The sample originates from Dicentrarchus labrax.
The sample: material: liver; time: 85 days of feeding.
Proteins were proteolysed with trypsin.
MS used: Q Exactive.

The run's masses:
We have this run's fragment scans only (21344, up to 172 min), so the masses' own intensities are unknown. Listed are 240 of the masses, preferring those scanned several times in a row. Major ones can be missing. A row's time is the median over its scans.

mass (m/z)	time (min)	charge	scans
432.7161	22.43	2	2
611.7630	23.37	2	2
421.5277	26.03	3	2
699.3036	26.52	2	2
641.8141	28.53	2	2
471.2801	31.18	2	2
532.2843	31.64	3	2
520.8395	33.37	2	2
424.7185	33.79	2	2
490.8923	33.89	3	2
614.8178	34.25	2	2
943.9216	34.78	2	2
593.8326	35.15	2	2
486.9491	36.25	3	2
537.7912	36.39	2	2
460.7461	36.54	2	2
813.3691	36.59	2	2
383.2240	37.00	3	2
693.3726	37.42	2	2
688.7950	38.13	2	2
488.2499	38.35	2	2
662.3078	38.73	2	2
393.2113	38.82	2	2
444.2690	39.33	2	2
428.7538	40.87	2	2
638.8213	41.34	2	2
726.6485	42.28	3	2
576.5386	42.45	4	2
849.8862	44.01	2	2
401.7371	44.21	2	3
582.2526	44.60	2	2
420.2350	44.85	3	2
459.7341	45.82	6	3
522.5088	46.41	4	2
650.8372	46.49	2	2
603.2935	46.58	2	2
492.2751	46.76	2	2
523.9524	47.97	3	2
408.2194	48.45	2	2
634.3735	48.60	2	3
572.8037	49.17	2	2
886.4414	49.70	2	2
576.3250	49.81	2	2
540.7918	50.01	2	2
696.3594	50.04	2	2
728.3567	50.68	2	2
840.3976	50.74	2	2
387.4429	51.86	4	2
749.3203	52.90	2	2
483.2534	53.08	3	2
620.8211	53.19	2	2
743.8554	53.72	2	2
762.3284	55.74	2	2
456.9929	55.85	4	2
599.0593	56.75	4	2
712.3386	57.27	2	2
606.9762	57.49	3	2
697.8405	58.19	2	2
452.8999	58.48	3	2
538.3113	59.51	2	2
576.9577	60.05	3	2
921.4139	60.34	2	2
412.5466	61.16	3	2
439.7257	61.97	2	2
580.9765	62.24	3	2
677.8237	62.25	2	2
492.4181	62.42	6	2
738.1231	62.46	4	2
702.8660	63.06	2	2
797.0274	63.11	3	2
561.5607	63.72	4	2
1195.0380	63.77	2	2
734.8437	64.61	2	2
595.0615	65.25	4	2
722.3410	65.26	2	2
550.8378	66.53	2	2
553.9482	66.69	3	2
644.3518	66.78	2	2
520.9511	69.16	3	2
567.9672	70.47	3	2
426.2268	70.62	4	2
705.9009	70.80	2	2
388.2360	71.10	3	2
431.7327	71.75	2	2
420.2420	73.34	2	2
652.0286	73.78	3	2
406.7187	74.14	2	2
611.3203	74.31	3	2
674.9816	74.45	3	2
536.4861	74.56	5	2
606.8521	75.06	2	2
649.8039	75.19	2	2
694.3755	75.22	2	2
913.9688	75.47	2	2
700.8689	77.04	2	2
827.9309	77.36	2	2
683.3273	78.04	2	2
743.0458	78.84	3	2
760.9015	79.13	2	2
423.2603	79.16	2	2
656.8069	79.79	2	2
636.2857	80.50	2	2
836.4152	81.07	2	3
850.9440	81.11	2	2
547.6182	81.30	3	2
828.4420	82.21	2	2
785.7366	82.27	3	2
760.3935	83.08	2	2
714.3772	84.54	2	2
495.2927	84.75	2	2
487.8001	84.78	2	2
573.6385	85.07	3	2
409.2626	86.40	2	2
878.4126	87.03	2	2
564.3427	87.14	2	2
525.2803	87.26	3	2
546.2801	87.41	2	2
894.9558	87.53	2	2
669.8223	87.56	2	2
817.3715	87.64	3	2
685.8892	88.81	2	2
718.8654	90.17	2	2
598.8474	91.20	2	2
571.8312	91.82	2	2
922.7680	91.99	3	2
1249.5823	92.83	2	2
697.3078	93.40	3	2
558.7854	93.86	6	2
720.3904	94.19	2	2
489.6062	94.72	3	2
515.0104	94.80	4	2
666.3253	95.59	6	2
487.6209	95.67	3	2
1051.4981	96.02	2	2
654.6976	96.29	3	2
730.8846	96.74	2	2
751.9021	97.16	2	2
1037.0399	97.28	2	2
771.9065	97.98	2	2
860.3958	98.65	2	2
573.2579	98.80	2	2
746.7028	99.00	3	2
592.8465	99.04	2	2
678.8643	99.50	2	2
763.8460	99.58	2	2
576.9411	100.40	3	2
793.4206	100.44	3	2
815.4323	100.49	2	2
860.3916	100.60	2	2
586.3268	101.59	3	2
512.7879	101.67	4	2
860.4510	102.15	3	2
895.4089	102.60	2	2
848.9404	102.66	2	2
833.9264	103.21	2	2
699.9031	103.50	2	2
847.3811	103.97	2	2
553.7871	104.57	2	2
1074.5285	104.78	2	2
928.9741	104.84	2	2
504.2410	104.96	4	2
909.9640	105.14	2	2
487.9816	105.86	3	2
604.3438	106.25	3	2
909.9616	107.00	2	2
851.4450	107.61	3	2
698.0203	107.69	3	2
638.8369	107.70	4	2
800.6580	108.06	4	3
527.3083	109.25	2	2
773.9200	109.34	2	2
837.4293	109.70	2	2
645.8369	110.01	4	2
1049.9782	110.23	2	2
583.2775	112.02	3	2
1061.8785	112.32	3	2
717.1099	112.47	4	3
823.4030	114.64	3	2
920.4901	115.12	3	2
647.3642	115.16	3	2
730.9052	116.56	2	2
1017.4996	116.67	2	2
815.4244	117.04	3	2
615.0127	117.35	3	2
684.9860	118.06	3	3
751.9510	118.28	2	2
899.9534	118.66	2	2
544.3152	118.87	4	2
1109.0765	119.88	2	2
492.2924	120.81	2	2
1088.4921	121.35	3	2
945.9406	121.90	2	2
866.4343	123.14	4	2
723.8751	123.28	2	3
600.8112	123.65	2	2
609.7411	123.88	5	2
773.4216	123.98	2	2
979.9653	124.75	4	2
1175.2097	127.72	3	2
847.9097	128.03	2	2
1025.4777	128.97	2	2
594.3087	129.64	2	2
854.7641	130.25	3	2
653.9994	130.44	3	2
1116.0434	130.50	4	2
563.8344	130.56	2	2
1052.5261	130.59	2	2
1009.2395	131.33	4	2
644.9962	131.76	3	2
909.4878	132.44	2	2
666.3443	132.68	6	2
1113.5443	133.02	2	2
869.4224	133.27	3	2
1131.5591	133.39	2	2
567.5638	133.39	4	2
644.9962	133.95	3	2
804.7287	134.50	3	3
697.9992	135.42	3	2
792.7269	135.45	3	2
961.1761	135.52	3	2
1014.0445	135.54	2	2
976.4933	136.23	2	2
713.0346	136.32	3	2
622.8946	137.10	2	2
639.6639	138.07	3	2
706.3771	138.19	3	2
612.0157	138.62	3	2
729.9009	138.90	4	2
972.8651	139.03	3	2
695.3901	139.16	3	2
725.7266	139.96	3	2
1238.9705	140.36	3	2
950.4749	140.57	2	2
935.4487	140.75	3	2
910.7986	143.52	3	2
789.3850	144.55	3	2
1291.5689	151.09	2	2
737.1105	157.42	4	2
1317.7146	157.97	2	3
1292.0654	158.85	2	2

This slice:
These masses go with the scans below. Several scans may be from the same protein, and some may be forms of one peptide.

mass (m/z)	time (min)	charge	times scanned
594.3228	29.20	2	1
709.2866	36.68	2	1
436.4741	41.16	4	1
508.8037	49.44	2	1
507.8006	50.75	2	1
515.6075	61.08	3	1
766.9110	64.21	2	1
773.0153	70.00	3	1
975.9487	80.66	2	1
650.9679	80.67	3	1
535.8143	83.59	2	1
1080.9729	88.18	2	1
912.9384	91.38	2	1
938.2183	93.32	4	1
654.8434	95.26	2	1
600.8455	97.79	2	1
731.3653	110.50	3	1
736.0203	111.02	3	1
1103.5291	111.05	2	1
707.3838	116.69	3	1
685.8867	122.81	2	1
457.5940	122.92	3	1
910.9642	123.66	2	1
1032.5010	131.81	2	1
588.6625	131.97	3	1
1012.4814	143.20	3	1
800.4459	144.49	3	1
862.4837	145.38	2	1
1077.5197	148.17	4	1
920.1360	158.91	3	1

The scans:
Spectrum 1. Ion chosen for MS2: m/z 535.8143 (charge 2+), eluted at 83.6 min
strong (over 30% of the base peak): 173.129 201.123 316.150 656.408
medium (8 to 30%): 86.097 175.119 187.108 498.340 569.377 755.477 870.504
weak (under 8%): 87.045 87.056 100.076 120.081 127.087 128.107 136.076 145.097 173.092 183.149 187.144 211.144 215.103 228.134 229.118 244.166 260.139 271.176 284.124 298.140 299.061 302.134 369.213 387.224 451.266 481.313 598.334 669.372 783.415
Rank 1: SLDVSAPLLR
Confidence: 0.99
From: Succinate-semialdehyde dehydrogenase (A0A8P4G5P1)
Matched peaks: y1 (175.12) | y4 (498.34) | y5 (569.38) | y6 (656.41) | y7 (755.48) | y8 (870.50) | b2 (201.12) | b3 (316.15) | y2-NH3 (271.18) | y4-NH3 (481.31) | b3-H2O (298.14) | a2 (173.13) | PL-CO internal (183.15) | VS internal (187.11) | PL internal (211.14) | DV internal (215.10) | LD internal (229.12) | DVS-H2O internal (284.12) | DVS internal (302.13) | SAPL internal (369.21) | immonium L/I (86.10)

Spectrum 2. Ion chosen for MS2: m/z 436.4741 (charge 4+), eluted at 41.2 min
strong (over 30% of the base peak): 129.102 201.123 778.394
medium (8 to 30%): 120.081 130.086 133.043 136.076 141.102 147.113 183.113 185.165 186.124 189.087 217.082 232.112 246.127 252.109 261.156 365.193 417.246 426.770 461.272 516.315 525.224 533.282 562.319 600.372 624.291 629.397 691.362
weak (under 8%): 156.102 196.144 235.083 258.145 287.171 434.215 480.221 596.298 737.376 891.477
Rank 1: DLNHIC[Carbamidomethyl]VISETGKEK
Confidence: 0.99
From: Hypoxanthine phosphoribosyltransferase (hprt1, A0A8P4K156)
Matched peaks: y1 (147.11) | y4 (461.27) | y5 (562.32) | y6 (691.36) | y7 (778.39) | y8 (891.48) | b4 (480.22) | y1-H2O (129.10) | y1-NH3 (130.09) | y2-H2O (258.15) | a2 (201.12) | GK internal (186.12) | SE-CO internal (189.09) | SE internal (217.08) | NH internal (252.11) | TGK internal (287.17) | LNH internal (365.19) | NHIC[Carbamidomethyl] internal (525.22) | immonium C(cam) (133.04)

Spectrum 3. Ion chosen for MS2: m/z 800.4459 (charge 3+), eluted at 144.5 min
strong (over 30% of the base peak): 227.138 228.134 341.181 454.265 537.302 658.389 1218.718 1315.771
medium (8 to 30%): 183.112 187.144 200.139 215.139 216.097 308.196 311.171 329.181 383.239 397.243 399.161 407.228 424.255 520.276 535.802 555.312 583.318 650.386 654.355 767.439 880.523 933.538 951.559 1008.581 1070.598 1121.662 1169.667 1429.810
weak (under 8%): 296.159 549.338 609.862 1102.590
Rank 1: [Acetyl]-ALNLTINTSNPPLGALLAAEHVK
Confidence: 0.99
From: Bifunctional glutamate/proline--tRNA ligase (eprs1, A0A8C4NRT5)
Matched peaks: y3 (383.24) | y5 (583.32) | y6 (654.36) | y7 (767.44) | y8 (880.52) | y9 (951.56) | y10 (1008.58) | y11 (1121.66) | y12 (1218.72) | y12 2+ (609.86) | y13 (1315.77) | y13 2+ (658.39) | y14 (1429.81) | b2 (227.14) | b3 (341.18) | b4 (454.27) | b5 (555.31) | b5-H2O (537.30) | b6-H2O (650.39) | LT-CO internal (187.14) | LN-CO internal (200.14) | LT internal (215.14) | NT internal (216.10) | LN internal (228.13) | PPL internal (308.20) | NLT-H2O internal (311.17) | NLT internal (329.18) | PPLGAL internal (549.34)

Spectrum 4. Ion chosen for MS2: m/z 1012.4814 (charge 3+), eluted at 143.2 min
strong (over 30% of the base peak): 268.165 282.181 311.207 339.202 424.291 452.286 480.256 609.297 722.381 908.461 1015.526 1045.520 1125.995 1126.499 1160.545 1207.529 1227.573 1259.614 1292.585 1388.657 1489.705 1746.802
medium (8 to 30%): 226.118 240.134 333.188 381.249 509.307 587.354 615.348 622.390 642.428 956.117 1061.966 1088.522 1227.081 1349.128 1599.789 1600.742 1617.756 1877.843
Rank 1: VAPALGLYGANMMEQTEVDHWLEFSAR
Confidence: 0.99
From: Bifunctional glutamate/proline--tRNA ligase (eprs1, A0A8C4NRT5)
Matched peaks: y3 (333.19) | y4 (480.26) | y5 (609.30) | y6 (722.38) | y7 (908.46) | y8 (1045.52) | y9 (1160.55) | y10 (1259.61) | y11 (1388.66) | y12 (1489.71) | y13 (1617.76) | y14 (1746.80) | y15 (1877.84) | y17 2+ (1061.97) | y19 2+ (1126.00) | y20 2+ (1207.53) | y22 2+ (1292.59) | y23 2+ (1349.13) | b3 (268.17) | b4 (339.20) | b5 (452.29) | b6 (509.31) | b7 (622.39) | y13-NH3 (1600.74) | a4 (311.21) | a5 (424.29) | APA internal (240.13) | PAL internal (282.18) | PALGLY internal (615.35) | y19 2+ isotope (1126.50)

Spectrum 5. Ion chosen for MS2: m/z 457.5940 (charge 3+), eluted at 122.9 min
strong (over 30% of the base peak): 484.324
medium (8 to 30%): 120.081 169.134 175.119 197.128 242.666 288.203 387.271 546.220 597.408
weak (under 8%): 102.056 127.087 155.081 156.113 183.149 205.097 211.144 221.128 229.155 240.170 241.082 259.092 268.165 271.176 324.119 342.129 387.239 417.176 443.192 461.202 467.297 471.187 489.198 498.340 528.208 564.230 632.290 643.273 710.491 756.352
Rank 1: EETFGPLLPVIR
Confidence: 0.99
From: Succinate-semialdehyde dehydrogenase (A0A8P4G5P1)
Matched peaks: y1 (175.12) | y2 (288.20) | y3 (387.27) | y4 (484.32) | y4 2+ (242.67) | y5 (597.41) | y6 (710.49) | b2 (259.09) | b5 (564.23) | y2-NH3 (271.18) | y4-NH3 (467.30) | b2-H2O (241.08) | b3-H2O (342.13) | b4-H2O (489.20) | b5-H2O (546.22) | b6-H2O (643.27) | b7-H2O (756.35) | a1 (102.06) | GP-CO internal (127.09) | GP internal (155.08) | PV-CO internal (169.13) | PL-CO internal (183.15) | PV internal (197.13) | FG internal (205.10) | PL internal (211.14) | GPL internal (268.17) | immonium F (120.08)

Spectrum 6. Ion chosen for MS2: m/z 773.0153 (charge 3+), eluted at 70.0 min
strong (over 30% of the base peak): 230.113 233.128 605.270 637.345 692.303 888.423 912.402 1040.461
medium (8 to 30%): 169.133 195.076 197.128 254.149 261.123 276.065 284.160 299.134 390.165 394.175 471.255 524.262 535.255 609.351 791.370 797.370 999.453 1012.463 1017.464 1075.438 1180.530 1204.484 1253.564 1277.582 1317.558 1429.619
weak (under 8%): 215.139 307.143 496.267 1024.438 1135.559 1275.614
Rank 1: RGFYIC[Carbamidomethyl]DQPYEPVSPNSC[Carbamidomethyl]K
Confidence: 0.99
From: Bifunctional glutamate/proline--tRNA ligase (eprs1, A0A8C4NRT5)
Matched peaks: y2 (307.14) | y3 (394.18) | y5 (605.27) | y6 (692.30) | y7 (791.37) | y8 (888.42) | y9 (1017.46) | y10 (1180.53) | y11 (1277.58) | b4 (524.26) | b5 (637.35) | b6 (797.37) | b7 (912.40) | b8 (1040.46) | b11 (1429.62) | y9-H2O (999.45) | a4 (496.27) | a5 (609.35) | a8 (1012.46) | PV-CO internal (169.13) | PV internal (197.13) | PY-CO internal (233.13) | PY internal (261.12) | C[Carbamidomethyl]D internal (276.07) | PVS internal (284.16) | SPN internal (299.13) | PYE internal (390.17)

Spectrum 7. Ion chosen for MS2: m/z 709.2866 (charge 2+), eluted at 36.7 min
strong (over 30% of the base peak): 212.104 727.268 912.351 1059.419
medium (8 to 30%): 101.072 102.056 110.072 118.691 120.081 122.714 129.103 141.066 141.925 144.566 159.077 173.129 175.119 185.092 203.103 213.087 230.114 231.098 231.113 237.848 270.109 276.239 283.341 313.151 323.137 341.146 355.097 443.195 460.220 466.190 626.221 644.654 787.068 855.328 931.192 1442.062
Rank 1: AGTEFGQTC[Carbamidomethyl]C[Carbamidomethyl]MR
Confidence: 0.99
From: Bifunctional glutamate/proline--tRNA ligase (eprs1, A0A8C4NRT5)
Matched peaks: y1 (175.12) | y3 (466.19) | y4 (626.22) | y5 (727.27) | y6 (855.33) | y7 (912.35) | y8 (1059.42) | b3 (230.11) | b3-H2O (212.10) | b4-H2O (341.15) | a2 (101.07) | GT-H2O internal (141.07) | GT internal (159.08) | TE-CO internal (203.10) | TE-H2O internal (213.09) | TE internal (231.10) | immonium E (102.06) | immonium F (120.08)

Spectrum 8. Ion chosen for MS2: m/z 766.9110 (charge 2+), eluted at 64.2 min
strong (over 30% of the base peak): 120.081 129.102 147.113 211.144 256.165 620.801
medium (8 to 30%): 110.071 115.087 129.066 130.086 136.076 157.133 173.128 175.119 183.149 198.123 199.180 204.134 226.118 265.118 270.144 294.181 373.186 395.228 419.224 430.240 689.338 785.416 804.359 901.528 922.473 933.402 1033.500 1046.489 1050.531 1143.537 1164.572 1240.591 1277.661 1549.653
Rank 1: AALLNQHYQVTFK
Confidence: 0.99
From: Bifunctional glutamate/proline--tRNA ligase (eprs1, A0A8C4NRT5)
Matched peaks: y1 (147.11) | y2 (294.18) | y3 (395.23) | y6 (785.42) | y7 (922.47) | y8 (1050.53) | y9 (1164.57) | y10 (1277.66) | b3 (256.17) | y1-H2O (129.10) | y1-NH3 (130.09) | y8-NH3 (1033.50) | a2 (115.09) | immonium H (110.07) | immonium F (120.08) | immonium Y (136.08)

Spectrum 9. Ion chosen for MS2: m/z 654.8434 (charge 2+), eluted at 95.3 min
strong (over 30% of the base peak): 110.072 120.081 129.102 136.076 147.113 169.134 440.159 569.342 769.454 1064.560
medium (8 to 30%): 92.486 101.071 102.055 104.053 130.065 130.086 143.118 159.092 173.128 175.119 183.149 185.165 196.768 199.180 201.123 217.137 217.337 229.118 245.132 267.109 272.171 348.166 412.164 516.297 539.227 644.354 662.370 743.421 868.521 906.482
Rank 1: LMGTYVQLMPR
Confidence: 0.99
From: Mitochondrial import inner membrane translocase subunit (A0A8C4H774)
Matched peaks: y1 (175.12) | y2 (272.17) | y4 (516.30) | y5 (644.35) | y6 (743.42) | y9 (1064.56) | b2 (245.13) | b8 (906.48) | a2 (217.14) | immonium Q (101.07) | immonium M (104.05) | immonium Y (136.08)

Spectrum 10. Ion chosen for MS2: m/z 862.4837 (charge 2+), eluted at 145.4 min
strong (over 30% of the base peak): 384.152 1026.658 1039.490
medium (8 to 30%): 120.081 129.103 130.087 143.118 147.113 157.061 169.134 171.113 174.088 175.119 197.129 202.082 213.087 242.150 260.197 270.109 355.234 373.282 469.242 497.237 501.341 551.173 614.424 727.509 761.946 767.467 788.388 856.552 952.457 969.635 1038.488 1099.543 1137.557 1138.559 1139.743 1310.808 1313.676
Rank 1: NSPDGNIGLEILQIIK
Confidence: 0.99
From: Signal recognition particle subunit SRP68 (srp68, A0A8C4HVI8)
Matched peaks: y1 (147.11) | y2 (260.20) | y3 (373.28) | y4 (501.34) | y5 (614.42) | y6 (727.51) | y7 (856.55) | y8 (969.64) | y9 (1026.66) | y10 (1139.74) | y12 (1310.81) | y14 2+ (761.95) | b2 (202.08) | y1-H2O (129.10) | y1-NH3 (130.09) | a2 (174.09) | IG-CO internal (143.12) | IG internal (171.11) | PD internal (213.09) | LQ internal (242.15) | PDG internal (270.11) | ILQ internal (355.23) | PDGN internal (384.15) | PDGNI internal (497.24)

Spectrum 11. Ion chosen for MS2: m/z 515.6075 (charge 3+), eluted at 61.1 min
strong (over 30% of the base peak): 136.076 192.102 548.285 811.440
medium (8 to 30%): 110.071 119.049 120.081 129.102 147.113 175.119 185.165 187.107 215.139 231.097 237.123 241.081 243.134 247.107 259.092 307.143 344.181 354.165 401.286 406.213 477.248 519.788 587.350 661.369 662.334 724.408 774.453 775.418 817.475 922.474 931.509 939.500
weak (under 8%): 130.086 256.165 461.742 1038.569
Rank 1: YTELVQSHADLLR
Confidence: 0.99
From: Huntingtin-interacting protein 1-related protein (hip1, A0A8C4DZM6)
Matched peaks: y1 (175.12) | y3 (401.29) | y5 (587.35) | y6 (724.41) | y7 (811.44) | y8 (939.50) | y9 (1038.57) | y9 2+ (519.79) | y8-NH3 (922.47) | y8-NH3 2+ (461.74) | b2-H2O (247.11) | a2 (237.12) | EL-CO internal (215.14) | TE internal (231.10) | EL internal (243.13) | TEL internal (344.18) | immonium H (110.07) | immonium Y (136.08)

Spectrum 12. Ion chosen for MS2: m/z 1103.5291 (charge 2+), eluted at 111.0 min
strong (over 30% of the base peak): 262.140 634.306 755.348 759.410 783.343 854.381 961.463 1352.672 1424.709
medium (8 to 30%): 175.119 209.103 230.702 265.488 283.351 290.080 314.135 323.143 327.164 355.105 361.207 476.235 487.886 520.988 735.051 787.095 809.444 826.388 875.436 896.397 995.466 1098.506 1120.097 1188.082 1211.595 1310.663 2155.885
Rank 1: ASMELGGHAPFIVFDSADVDK
Confidence: 0.90
From: a variant or close relative of Succinate-semialdehyde dehydrogenase (A0A8P4G5P1)
Matched peaks: y2 (262.14) | y3 (361.21) | y4 (476.24) | y6 (634.31) | y8 (896.40) | y9 (995.47) | y12 (1352.67) | b8 (783.34) | b9 (854.38) | b11 (1098.51) | b12 (1211.60) | b13 (1310.66) | a8 (755.35) | a9 (826.39) | HA internal (209.10) | GGHA internal (323.14)

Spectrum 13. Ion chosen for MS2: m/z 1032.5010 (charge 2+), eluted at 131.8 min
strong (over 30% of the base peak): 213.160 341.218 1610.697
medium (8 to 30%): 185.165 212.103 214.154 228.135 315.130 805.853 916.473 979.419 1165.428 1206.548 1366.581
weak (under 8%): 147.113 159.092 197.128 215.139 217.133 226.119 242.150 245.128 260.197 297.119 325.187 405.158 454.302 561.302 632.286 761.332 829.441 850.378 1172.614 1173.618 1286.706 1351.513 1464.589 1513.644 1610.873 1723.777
Rank 1: IVQIPFC[Carbamidomethyl]GGIEC[Carbamidomethyl]EDWIK
Confidence: 0.99
From: Bifunctional glutamate/proline--tRNA ligase (eprs1, A0A8C4NRT5)
Matched peaks: y1 (147.11) | y2 (260.20) | y4 (561.30) | y6 (850.38) | y7 (979.42) | y10 (1206.55) | y11 (1366.58) | y12 (1513.64) | y13 (1610.70) | y13 2+ (805.85) | y14 (1723.78) | b2 (213.16) | b3 (341.22) | b4 (454.30) | a2 (185.17) | QI-CO internal (214.15) | PF-CO internal (217.13) | VQ internal (228.14) | QI internal (242.15) | PF internal (245.13) | PFC[Carbamidomethyl] internal (405.16) | PFC[Carbamidomethyl]GGI internal (632.29) | immonium W (159.09)

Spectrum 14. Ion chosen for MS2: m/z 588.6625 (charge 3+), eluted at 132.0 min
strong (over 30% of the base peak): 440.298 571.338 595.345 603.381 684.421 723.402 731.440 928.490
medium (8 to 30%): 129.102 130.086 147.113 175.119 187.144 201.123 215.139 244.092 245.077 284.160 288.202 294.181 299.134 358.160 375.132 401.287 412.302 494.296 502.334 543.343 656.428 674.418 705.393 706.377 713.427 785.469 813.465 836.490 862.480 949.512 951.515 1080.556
Rank 1: RLVAMLEDIQTSLFK
Confidence: 0.99
From: Bifunctional glutamate/proline--tRNA ligase (eprs1, A0A8C4NRT5)
Matched peaks: y1 (147.11) | y2 (294.18) | y4 (494.30) | y5 (595.35) | y6 (723.40) | y7 (836.49) | y8 (951.52) | y9 (1080.56) | b4 (440.30) | b5 (571.34) | b6 (684.42) | b7 (813.47) | b8 (928.49) | y1-H2O (129.10) | y1-NH3 (130.09) | y6-H2O (705.39) | y6-NH3 (706.38) | a4 (412.30) | a5 (543.34) | a6 (656.43) | a7 (785.47) | SL internal (201.12) | ED internal (245.08) | LED internal (358.16)

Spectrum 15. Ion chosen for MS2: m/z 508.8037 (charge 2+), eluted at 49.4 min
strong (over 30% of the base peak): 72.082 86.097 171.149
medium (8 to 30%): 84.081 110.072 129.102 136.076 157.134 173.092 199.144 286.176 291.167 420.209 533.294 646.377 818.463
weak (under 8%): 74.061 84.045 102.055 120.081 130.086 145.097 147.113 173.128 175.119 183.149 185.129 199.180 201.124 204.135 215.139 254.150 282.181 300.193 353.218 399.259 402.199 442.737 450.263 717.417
Rank 1: VVTAILESGK
Confidence: 0.99
From: LanC-like protein 2 (lancl2, A0A8P4G4L8)
Matched peaks: y1 (147.11) | y2 (204.14) | y3 (291.17) | y4 (420.21) | y5 (533.29) | y6 (646.38) | y7 (717.42) | y8 (818.46) | b2 (199.14) | b3 (300.19) | y1-H2O (129.10) | y1-NH3 (130.09) | y4-H2O (402.20) | y9-H2O 2+ (450.26) | b3-H2O (282.18) | b4-H2O (353.22) | a2 (171.15) | TA-CO internal (145.10) | AI-CO internal (157.13) | TA internal (173.09) | VT-CO internal (173.13) | AI internal (185.13) | VT internal (201.12) | TAI internal (286.18) | TAIL internal (399.26) | immonium V (72.08) | immonium T (74.06) | immonium E-H2O (84.05) | immonium K-NH3 (84.08) | immonium L/I (86.10) | immonium E (102.06)

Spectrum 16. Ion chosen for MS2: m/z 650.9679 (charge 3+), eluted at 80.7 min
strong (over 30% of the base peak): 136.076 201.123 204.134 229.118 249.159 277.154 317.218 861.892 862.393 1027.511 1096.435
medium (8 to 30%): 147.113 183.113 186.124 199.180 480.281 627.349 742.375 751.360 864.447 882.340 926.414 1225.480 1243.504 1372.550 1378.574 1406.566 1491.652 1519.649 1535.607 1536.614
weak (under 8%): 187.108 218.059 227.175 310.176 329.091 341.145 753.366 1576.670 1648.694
Rank 1: VEGC[Carbamidomethyl]YTRDEVDFYLGK
Confidence: 0.99
From: Large ribosomal subunit protein eL33 (A0A8C4F476)
Matched peaks: y1 (147.11) | y2 (204.13) | y3 (317.22) | y4 (480.28) | y5 (627.35) | y6 (742.38) | y12 2+ (753.37) | y14 2+ (861.89) | y15 2+ (926.41) | b2 (229.12) | y2-H2O (186.12) | y2-NH3 (187.11) | a2 (201.12) | GC[Carbamidomethyl] internal (218.06) | YL-CO internal (249.16) | YL internal (277.15) | immonium Y (136.08) | y14 2+ isotope (862.39)

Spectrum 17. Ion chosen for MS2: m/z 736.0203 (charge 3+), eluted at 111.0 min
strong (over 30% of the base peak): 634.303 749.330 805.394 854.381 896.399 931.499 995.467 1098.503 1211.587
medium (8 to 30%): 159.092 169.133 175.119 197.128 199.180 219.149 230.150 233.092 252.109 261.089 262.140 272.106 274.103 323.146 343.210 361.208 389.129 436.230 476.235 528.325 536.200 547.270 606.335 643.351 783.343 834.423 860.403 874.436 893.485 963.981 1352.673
Same neutral mass as scan 12, at another charge and at about the same time. The peaks in common include scan 12's b12, y2, y3, y4, y6, y8, y9 and y12.
Rank 1: ASMELGGHAPFIVFDSADVDK
Confidence: 0.99
From: a variant or close relative of Succinate-semialdehyde dehydrogenase (A0A8P4G5P1)
Matched peaks: y2 (262.14) | y3 (361.21) | y4 (476.24) | y5 (547.27) | y6 (634.30) | y7 (749.33) | y8 (896.40) | y9 (995.47) | y12 (1352.67) | b8 (783.34) | b9 (854.38) | b11 (1098.50) | b12 (1211.59) | b3-H2O (272.11) | GGH internal (252.11) | ME internal (261.09) | DSA internal (274.10) | GGHA internal (323.15) | DSAD internal (389.13)

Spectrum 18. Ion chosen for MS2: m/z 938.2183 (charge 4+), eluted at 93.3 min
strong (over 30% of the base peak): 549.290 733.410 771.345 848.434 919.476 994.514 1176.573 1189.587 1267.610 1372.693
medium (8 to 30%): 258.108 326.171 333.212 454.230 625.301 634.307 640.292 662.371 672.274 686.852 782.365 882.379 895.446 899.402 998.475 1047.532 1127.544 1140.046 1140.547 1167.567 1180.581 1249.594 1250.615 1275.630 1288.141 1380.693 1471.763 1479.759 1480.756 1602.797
Rank 1: VVTQC[Carbamidomethyl]GHLVGDTIVQGSATSHMVPVEQADALSESVK
Confidence: 0.99
From: Huntingtin-interacting protein 1-related protein (hip1, A0A8C4DZM6)
Matched peaks: y3 (333.21) | y5 (549.29) | y6 (662.37) | y7 (733.41) | y8 (848.43) | y9 (919.48) | y10 (1047.53) | y11 (1176.57) | y12 (1275.63) | y13 (1372.69) | y13 2+ (686.85) | y14 (1471.76) | y15 (1602.80) | b7 (782.37) | b8 (895.45) | b9 (994.51) | b12 (1267.61) | b12 2+ (634.31) | b13 (1380.69) | b14 (1479.76) | b22 2+ (1140.05) | b23 2+ (1189.59) | y22-NH3 2+ (1127.54) | b12-H2O (1249.59) | b12-H2O 2+ (625.30) | b23-H2O 2+ (1180.58) | parent 3+ (1250.62) | EQ internal (258.11) | PVE internal (326.17) | PVEQ internal (454.23) | PVEQAD internal (640.29) | b22 2+ isotope (1140.55) | b14 isotope (1480.76)

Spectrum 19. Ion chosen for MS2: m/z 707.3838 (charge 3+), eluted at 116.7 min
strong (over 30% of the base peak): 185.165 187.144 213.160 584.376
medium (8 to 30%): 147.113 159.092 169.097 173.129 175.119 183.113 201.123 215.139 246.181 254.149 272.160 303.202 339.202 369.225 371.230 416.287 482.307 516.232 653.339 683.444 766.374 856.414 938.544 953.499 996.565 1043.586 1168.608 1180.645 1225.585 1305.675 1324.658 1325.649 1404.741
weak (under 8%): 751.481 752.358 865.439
Rank 1: TIGVLTMVHGDNMGLVLPPR
Confidence: 0.99
From: Bifunctional glutamate/proline--tRNA ligase (eprs1, A0A8C4NRT5)
Matched peaks: y1 (175.12) | y3 (369.23) | y4 (482.31) | y7 (751.48) | y9 (996.57) | y11 (1168.61) | y12 (1305.68) | y12 2+ (653.34) | y13 (1404.74) | y18 2+ (953.50) | b2 (215.14) | b3 (272.16) | b4 (371.23) | b3-H2O (254.15) | a2 (187.14)

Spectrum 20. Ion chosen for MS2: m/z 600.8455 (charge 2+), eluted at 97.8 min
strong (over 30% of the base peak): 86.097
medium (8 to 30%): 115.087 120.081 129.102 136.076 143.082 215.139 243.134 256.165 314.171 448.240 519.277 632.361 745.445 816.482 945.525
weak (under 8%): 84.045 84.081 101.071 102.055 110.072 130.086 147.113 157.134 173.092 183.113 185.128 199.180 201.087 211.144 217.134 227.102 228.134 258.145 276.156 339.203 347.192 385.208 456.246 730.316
Rank 1: AALEAILATAEK
Confidence: 0.99
From: Huntingtin-interacting protein 1-related protein (hip1, A0A8C4DZM6)
Matched peaks: y1 (147.11) | y2 (276.16) | y3 (347.19) | y4 (448.24) | y5 (519.28) | y6 (632.36) | y7 (745.45) | y8 (816.48) | y9 (945.53) | b2 (143.08) | b3 (256.17) | b4 (385.21) | b5 (456.25) | y1-H2O (129.10) | y1-NH3 (130.09) | y2-H2O (258.15) | a2 (115.09) | AL-CO internal (157.13) | AT internal (173.09) | AL internal (185.13) | EA internal (201.09) | LE-CO internal (215.14) | LE internal (243.13) | ALE internal (314.17) | immonium E-H2O (84.05) | immonium K-NH3 (84.08) | immonium L/I (86.10) | immonium E (102.06)

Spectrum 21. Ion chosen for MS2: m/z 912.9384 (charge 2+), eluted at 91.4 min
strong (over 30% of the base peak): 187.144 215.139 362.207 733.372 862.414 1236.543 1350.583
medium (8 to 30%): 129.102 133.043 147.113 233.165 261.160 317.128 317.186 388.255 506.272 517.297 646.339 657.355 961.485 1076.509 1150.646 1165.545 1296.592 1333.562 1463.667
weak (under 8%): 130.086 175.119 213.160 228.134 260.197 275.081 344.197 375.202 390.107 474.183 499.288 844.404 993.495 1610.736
Rank 1: VLC[Carbamidomethyl]GVMGDTSLGEPYAR
Confidence: 0.90
From: Serine protease 59, putative (prss59, A0A8C4GZ37)
Matched peaks: y1 (175.12) | y4 (506.27) | y9 (993.50) | y11 (1165.55) | y12 (1296.59) | b2 (213.16) | immonium C(cam) (133.04)

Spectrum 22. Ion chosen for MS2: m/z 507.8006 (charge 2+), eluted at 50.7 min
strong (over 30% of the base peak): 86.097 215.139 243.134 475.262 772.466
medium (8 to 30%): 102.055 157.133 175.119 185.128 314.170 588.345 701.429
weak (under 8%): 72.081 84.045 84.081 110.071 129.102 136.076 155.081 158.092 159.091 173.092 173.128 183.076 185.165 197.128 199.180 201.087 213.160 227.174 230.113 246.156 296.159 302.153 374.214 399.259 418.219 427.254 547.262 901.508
Rank 1: LEALITQAR
Confidence: 0.99
From: Signal recognition particle subunit SRP68 (srp68, A0A8C4HVI8)
Matched peaks: y1 (175.12) | y2 (246.16) | y3 (374.21) | y4 (475.26) | y5 (588.35) | y6 (701.43) | y7 (772.47) | y8 (901.51) | b2 (243.13) | b3 (314.17) | b4 (427.25) | y1-NH3 (158.09) | b3-H2O (296.16) | a2 (215.14) | a4 (399.26) | AL-CO internal (157.13) | EA-CO internal (173.09) | EA-H2O internal (183.08) | AL internal (185.13) | LI-CO internal (199.18) | EA internal (201.09) | LI internal (227.17) | TQ internal (230.11) | immonium E-H2O (84.05) | immonium L/I (86.10) | immonium E (102.06)

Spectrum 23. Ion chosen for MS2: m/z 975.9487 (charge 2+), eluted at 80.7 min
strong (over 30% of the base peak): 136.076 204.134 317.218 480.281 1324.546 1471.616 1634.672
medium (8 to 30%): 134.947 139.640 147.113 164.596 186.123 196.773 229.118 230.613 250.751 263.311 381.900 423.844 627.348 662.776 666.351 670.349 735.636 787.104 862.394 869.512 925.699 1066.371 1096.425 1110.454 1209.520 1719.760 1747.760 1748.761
Same neutral mass as scan 16, in a different charge state and at about the same time. The peaks in common include scan 16's b2, y1, y2, y3, y4 and y5.
Rank 1: VEGC[Carbamidomethyl]YTRDEVDFYLGK
Confidence: 0.99
From: Large ribosomal subunit protein eL33 (A0A8C4F476)
Matched peaks: y1 (147.11) | y2 (204.13) | y3 (317.22) | y4 (480.28) | y5 (627.35) | b2 (229.12) | b9 (1110.45) | b10 (1209.52) | b11 (1324.55) | b11 2+ (662.78) | b12 (1471.62) | b13 (1634.67) | b14 (1747.76) | y2-H2O (186.12) | a14 (1719.76) | immonium Y (136.08) | b14 isotope (1748.76)

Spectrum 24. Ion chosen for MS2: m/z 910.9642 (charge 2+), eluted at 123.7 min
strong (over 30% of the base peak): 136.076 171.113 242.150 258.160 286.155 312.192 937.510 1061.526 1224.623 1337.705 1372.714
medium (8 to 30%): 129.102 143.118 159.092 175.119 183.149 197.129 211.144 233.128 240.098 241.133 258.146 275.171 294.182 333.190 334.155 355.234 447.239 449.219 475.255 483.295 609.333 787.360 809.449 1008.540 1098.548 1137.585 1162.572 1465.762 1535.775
Rank 1: WVYPLTPEANFIDQK
Confidence: 0.90
From: Translation initiation factor eIF2B subunit epsilon (eif2b5, A0A8C4I913)
Matched peaks: y2 (275.17) | y9 (1061.53) | y10 (1162.57) | y12 (1372.71) | y13 (1535.78) | b2 (286.16) | b3 (449.22) | y1-H2O (129.10) | y2-NH3 (258.15) | a2 (258.16) | PLT-H2O internal (294.18) | PLT internal (312.19) | YPLT internal (475.26) | immonium Y (136.08) | immonium W (159.09)

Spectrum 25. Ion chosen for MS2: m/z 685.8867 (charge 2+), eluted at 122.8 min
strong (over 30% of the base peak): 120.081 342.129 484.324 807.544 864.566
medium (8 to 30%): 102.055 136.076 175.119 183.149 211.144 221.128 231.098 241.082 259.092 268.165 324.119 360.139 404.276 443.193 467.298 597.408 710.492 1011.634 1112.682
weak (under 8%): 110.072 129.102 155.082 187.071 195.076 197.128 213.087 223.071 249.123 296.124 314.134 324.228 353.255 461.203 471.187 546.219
The same neutral mass as scan 5, in a different charge state and at about the same time. The peaks in common include that scan's b2, y1, y4, y5 and y6.
Rank 1: EETFGPLLPVIR
Confidence: 0.99
From: Succinate-semialdehyde dehydrogenase (A0A8P4G5P1)
Matched peaks: y1 (175.12) | y4 (484.32) | y5 (597.41) | y6 (710.49) | y7 (807.54) | y7 2+ (404.28) | y8 (864.57) | y9 (1011.63) | y10 (1112.68) | b2 (259.09) | b3 (360.14) | y4-NH3 (467.30) | b2-H2O (241.08) | b3-H2O (342.13) | b5-H2O (546.22) | a1 (102.06) | a2 (231.10) | GP internal (155.08) | PL-CO internal (183.15) | PV internal (197.13) | PL internal (211.14) | TF-CO internal (221.13) | TF internal (249.12) | GPL internal (268.17) | PLL internal (324.23) | immonium F (120.08)

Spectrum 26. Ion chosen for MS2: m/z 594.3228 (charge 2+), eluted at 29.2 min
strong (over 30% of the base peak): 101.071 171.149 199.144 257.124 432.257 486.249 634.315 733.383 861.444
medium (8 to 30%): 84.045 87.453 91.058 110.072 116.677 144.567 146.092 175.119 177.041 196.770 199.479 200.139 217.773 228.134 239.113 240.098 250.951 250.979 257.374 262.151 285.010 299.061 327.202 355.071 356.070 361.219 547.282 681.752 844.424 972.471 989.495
Rank 1: VVQQVSDAVSR
Confidence: 0.99
From: Succinate-semialdehyde dehydrogenase (A0A8P4G5P1)
Matched peaks: y1 (175.12) | y2 (262.15) | y3 (361.22) | y4 (432.26) | y5 (547.28) | y6 (634.32) | y7 (733.38) | y8 (861.44) | y9 (989.50) | b2 (199.14) | b3 (327.20) | y9-NH3 (972.47) | y9-H2O 2+ (486.25) | a2 (171.15) | VQ-CO internal (200.14) | VQ internal (228.13) | QQ internal (257.12) | immonium Q-NH3 (84.05) | immonium Q (101.07)

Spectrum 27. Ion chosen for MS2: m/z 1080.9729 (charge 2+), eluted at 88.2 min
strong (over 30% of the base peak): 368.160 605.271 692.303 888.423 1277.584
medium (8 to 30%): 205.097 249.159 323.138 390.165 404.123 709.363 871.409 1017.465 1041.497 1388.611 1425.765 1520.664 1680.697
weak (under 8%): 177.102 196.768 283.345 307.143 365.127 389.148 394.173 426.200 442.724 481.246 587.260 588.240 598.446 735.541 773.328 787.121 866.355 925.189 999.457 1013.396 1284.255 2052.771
Compared with scan 6, the neutral mass is about 156.09 Da lighter. The peaks in common include scan 6's y2, y3, y5, y6, y8, y9 and y11. Moved by the same mass: that scan's b4 to 368.16 (b3 here), b5 to 481.25 (b4 here).
Rank 1: GFYIC[Carbamidomethyl]DQPYEPVSPNSC[Carbamidomethyl]K
Confidence: 0.99
From: Bifunctional glutamate/proline--tRNA ligase (eprs1, A0A8C4NRT5)
Matched peaks: y2 (307.14) | y3 (394.17) | y5 (605.27) | y6 (692.30) | y8 (888.42) | y9 (1017.47) | y11 (1277.58) | y13 (1520.66) | y14 (1680.70) | b2 (205.10) | b3 (368.16) | b4 (481.25) | y5-H2O (587.26) | y5-NH3 (588.24) | y9-H2O (999.46) | y12-NH3 (1388.61) | b7-H2O (866.36) | a2 (177.10) | IC[Carbamidomethyl]D internal (389.15) | PYE internal (390.17) | C[Carbamidomethyl]DQ internal (404.12)

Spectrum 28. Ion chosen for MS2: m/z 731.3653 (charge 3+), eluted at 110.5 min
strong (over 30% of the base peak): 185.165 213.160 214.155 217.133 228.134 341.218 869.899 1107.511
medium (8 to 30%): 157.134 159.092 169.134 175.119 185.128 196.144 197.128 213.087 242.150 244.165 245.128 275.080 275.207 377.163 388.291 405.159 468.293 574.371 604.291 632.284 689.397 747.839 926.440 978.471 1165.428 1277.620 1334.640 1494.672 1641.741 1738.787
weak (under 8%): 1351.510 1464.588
Against scan 13, the neutral mass is about 128.09 Da heavier. Recurring here: scan 13's b2 and b3. Moved by the same mass: scan 13's y1 to 275.21 (y2 here), y2 to 388.29 (y3 here), y4 to 689.40 (y5 here), y6 to 978.47 (y7 here), y7 to 1107.51 (y8 here).
Rank 1: IVQIPFC[Carbamidomethyl]GGIEC[Carbamidomethyl]EDWIKK
Confidence: 0.99
From: Bifunctional glutamate/proline--tRNA ligase (eprs1, A0A8C4NRT5)
Matched peaks: y2 (275.21) | y3 (388.29) | y4 (574.37) | y5 (689.40) | y7 (978.47) | y8 (1107.51) | y10 (1277.62) | y11 (1334.64) | y12 (1494.67) | y12 2+ (747.84) | y13 (1641.74) | y14 (1738.79) | y14 2+ (869.90) | y15 2+ (926.44) | b2 (213.16) | b3 (341.22) | a2 (185.17) | QI-CO internal (214.16) | PF-CO internal (217.13) | VQ internal (228.13) | QI internal (242.15) | PF internal (245.13) | C[Carbamidomethyl]GG internal (275.08) | PFC[Carbamidomethyl] internal (405.16) | PFC[Carbamidomethyl]GGI internal (632.28) | immonium W (159.09)

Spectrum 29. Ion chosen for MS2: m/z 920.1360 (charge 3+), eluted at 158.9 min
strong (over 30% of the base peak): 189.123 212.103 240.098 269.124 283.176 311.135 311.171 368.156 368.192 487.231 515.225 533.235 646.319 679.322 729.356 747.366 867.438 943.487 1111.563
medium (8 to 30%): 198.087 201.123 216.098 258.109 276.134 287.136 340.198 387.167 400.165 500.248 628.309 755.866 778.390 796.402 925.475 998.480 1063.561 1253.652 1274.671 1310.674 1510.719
Rank 1: no confident match

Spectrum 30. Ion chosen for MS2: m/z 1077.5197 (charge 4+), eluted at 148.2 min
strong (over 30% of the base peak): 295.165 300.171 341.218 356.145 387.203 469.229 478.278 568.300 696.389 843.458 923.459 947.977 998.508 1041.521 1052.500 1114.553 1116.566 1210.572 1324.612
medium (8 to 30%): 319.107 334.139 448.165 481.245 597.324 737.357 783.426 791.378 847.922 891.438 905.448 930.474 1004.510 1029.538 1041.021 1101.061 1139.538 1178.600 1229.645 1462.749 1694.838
Rank 1: NIIHGSDSVESANKEISLWFKPEELVSYTSC[Carbamidomethyl]AFSWLY
Confidence: 0.90
From: Nucleoside diphosphate kinase (LOC127372923, A0A8C4GH80)
Matched peaks: y2 (295.17) | y3 (481.25) | b3 (341.22) | b4 (478.28) | b7 (737.36) | b9 (923.46) | b10 (1052.50) | b11 (1139.54) | b12 (1210.57) | b13 (1324.61) | b15 2+ (791.38) | b16 (1694.84) | b16 2+ (847.92) | b17 2+ (891.44) | b18 2+ (947.98) | b19 2+ (1041.02) | b20 2+ (1114.55) | b21 2+ (1178.60) | b9-H2O (905.45) | LW internal (300.17) | SC[Carbamidomethyl]A internal (319.11) | PEE internal (356.15) | SLW internal (387.20) | PEEL internal (469.23) | PEELV internal (568.30) | b19 2+ isotope (1041.52)

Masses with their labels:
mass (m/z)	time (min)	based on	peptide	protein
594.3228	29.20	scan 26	VVQQVSDAVSR	Succinate-semialdehyde dehydrogenase (A0A8P4G5P1)
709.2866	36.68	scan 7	AGTEFGQTC[Carbamidomethyl]C[Carbamidomethyl]MR	eprs1
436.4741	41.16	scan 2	DLNHIC[Carbamidomethyl]VISETGKEK	hprt1
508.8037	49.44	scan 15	VVTAILESGK	lancl2
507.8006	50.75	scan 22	LEALITQAR	srp68
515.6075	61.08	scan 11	YTELVQSHADLLR	hip1
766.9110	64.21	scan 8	AALLNQHYQVTFK	eprs1
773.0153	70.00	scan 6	RGFYIC[Carbamidomethyl]DQPYEPVSPNSC[Carbamidomethyl]K	eprs1
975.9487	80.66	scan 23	VEGC[Carbamidomethyl]YTRDEVDFYLGK	Large ribosomal subunit protein eL33 (A0A8C4F476)
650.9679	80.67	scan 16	VEGC[Carbamidomethyl]YTRDEVDFYLGK	Large ribosomal subunit protein eL33 (A0A8C4F476)
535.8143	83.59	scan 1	SLDVSAPLLR	Succinate-semialdehyde dehydrogenase (A0A8P4G5P1)
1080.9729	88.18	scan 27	GFYIC[Carbamidomethyl]DQPYEPVSPNSC[Carbamidomethyl]K	eprs1
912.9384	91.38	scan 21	VLC[Carbamidomethyl]GVMGDTSLGEPYAR	prss59
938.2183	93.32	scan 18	VVTQC[Carbamidomethyl]GHLVGDTIVQGSATSHMVPVEQADALSESVK	hip1
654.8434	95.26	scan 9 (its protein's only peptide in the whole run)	LMGTYVQLMPR	Mitochondrial import inner membrane translocase subunit (A0A8C4H774) (rests on one peptide)
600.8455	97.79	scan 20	AALEAILATAEK	hip1
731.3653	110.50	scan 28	IVQIPFC[Carbamidomethyl]GGIEC[Carbamidomethyl]EDWIKK	eprs1
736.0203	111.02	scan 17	ASMELGGHAPFIVFDSADVDK	a variant or close relative of Succinate-semialdehyde dehydrogenase (A0A8P4G5P1)
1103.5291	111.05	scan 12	ASMELGGHAPFIVFDSADVDK	a variant or close relative of Succinate-semialdehyde dehydrogenase (A0A8P4G5P1)
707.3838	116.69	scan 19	TIGVLTMVHGDNMGLVLPPR	eprs1
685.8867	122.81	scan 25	EETFGPLLPVIR	Succinate-semialdehyde dehydrogenase (A0A8P4G5P1)
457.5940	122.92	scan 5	EETFGPLLPVIR	Succinate-semialdehyde dehydrogenase (A0A8P4G5P1)
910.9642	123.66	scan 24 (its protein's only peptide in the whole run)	WVYPLTPEANFIDQK	eif2b5 (rests on one peptide)
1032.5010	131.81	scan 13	IVQIPFC[Carbamidomethyl]GGIEC[Carbamidomethyl]EDWIK	eprs1
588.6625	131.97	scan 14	RLVAMLEDIQTSLFK	eprs1
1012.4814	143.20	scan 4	VAPALGLYGANMMEQTEVDHWLEFSAR	eprs1
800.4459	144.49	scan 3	[Acetyl]-ALNLTINTSNPPLGALLAAEHVK	eprs1
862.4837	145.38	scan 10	NSPDGNIGLEILQIIK	srp68
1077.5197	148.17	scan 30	NIIHGSDSVESANKEISLWFKPEELVSYTSC[Carbamidomethyl]AFSWLY	Nucleoside diphosphate kinase (A0A8C4GH80)
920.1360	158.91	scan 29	no label	-

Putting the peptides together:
- Scans 1, 5, 12, 17, 25 and 26: 4 peptides of Succinate-semialdehyde dehydrogenase (A0A8P4G5P1) or of its close relatives.
- Scans 3, 4, 6, 7, 8, 13, 14, 19, 27 and 28: 10 peptides of Bifunctional glutamate/proline--tRNA ligase (eprs1, A0A8C4NRT5). These scans cover residues 2-24, 60-86, 215-227, 326-337, 680-698, 1454-1473, 1575-1589 and 1617-1634 of its 1687 residues.
- Scans 10 and 22: 2 peptides of Signal recognition particle subunit SRP68 (srp68, A0A8C4HVI8). These scans cover residues 20-35 and 245-253 of its 592 residues.
- Scans 11, 18 and 20: 3 peptides of Huntingtin-interacting protein 1-related protein (hip1, A0A8C4DZM6). These scans cover residues 475-487, 712-747 and 776-787 of its 1124 residues.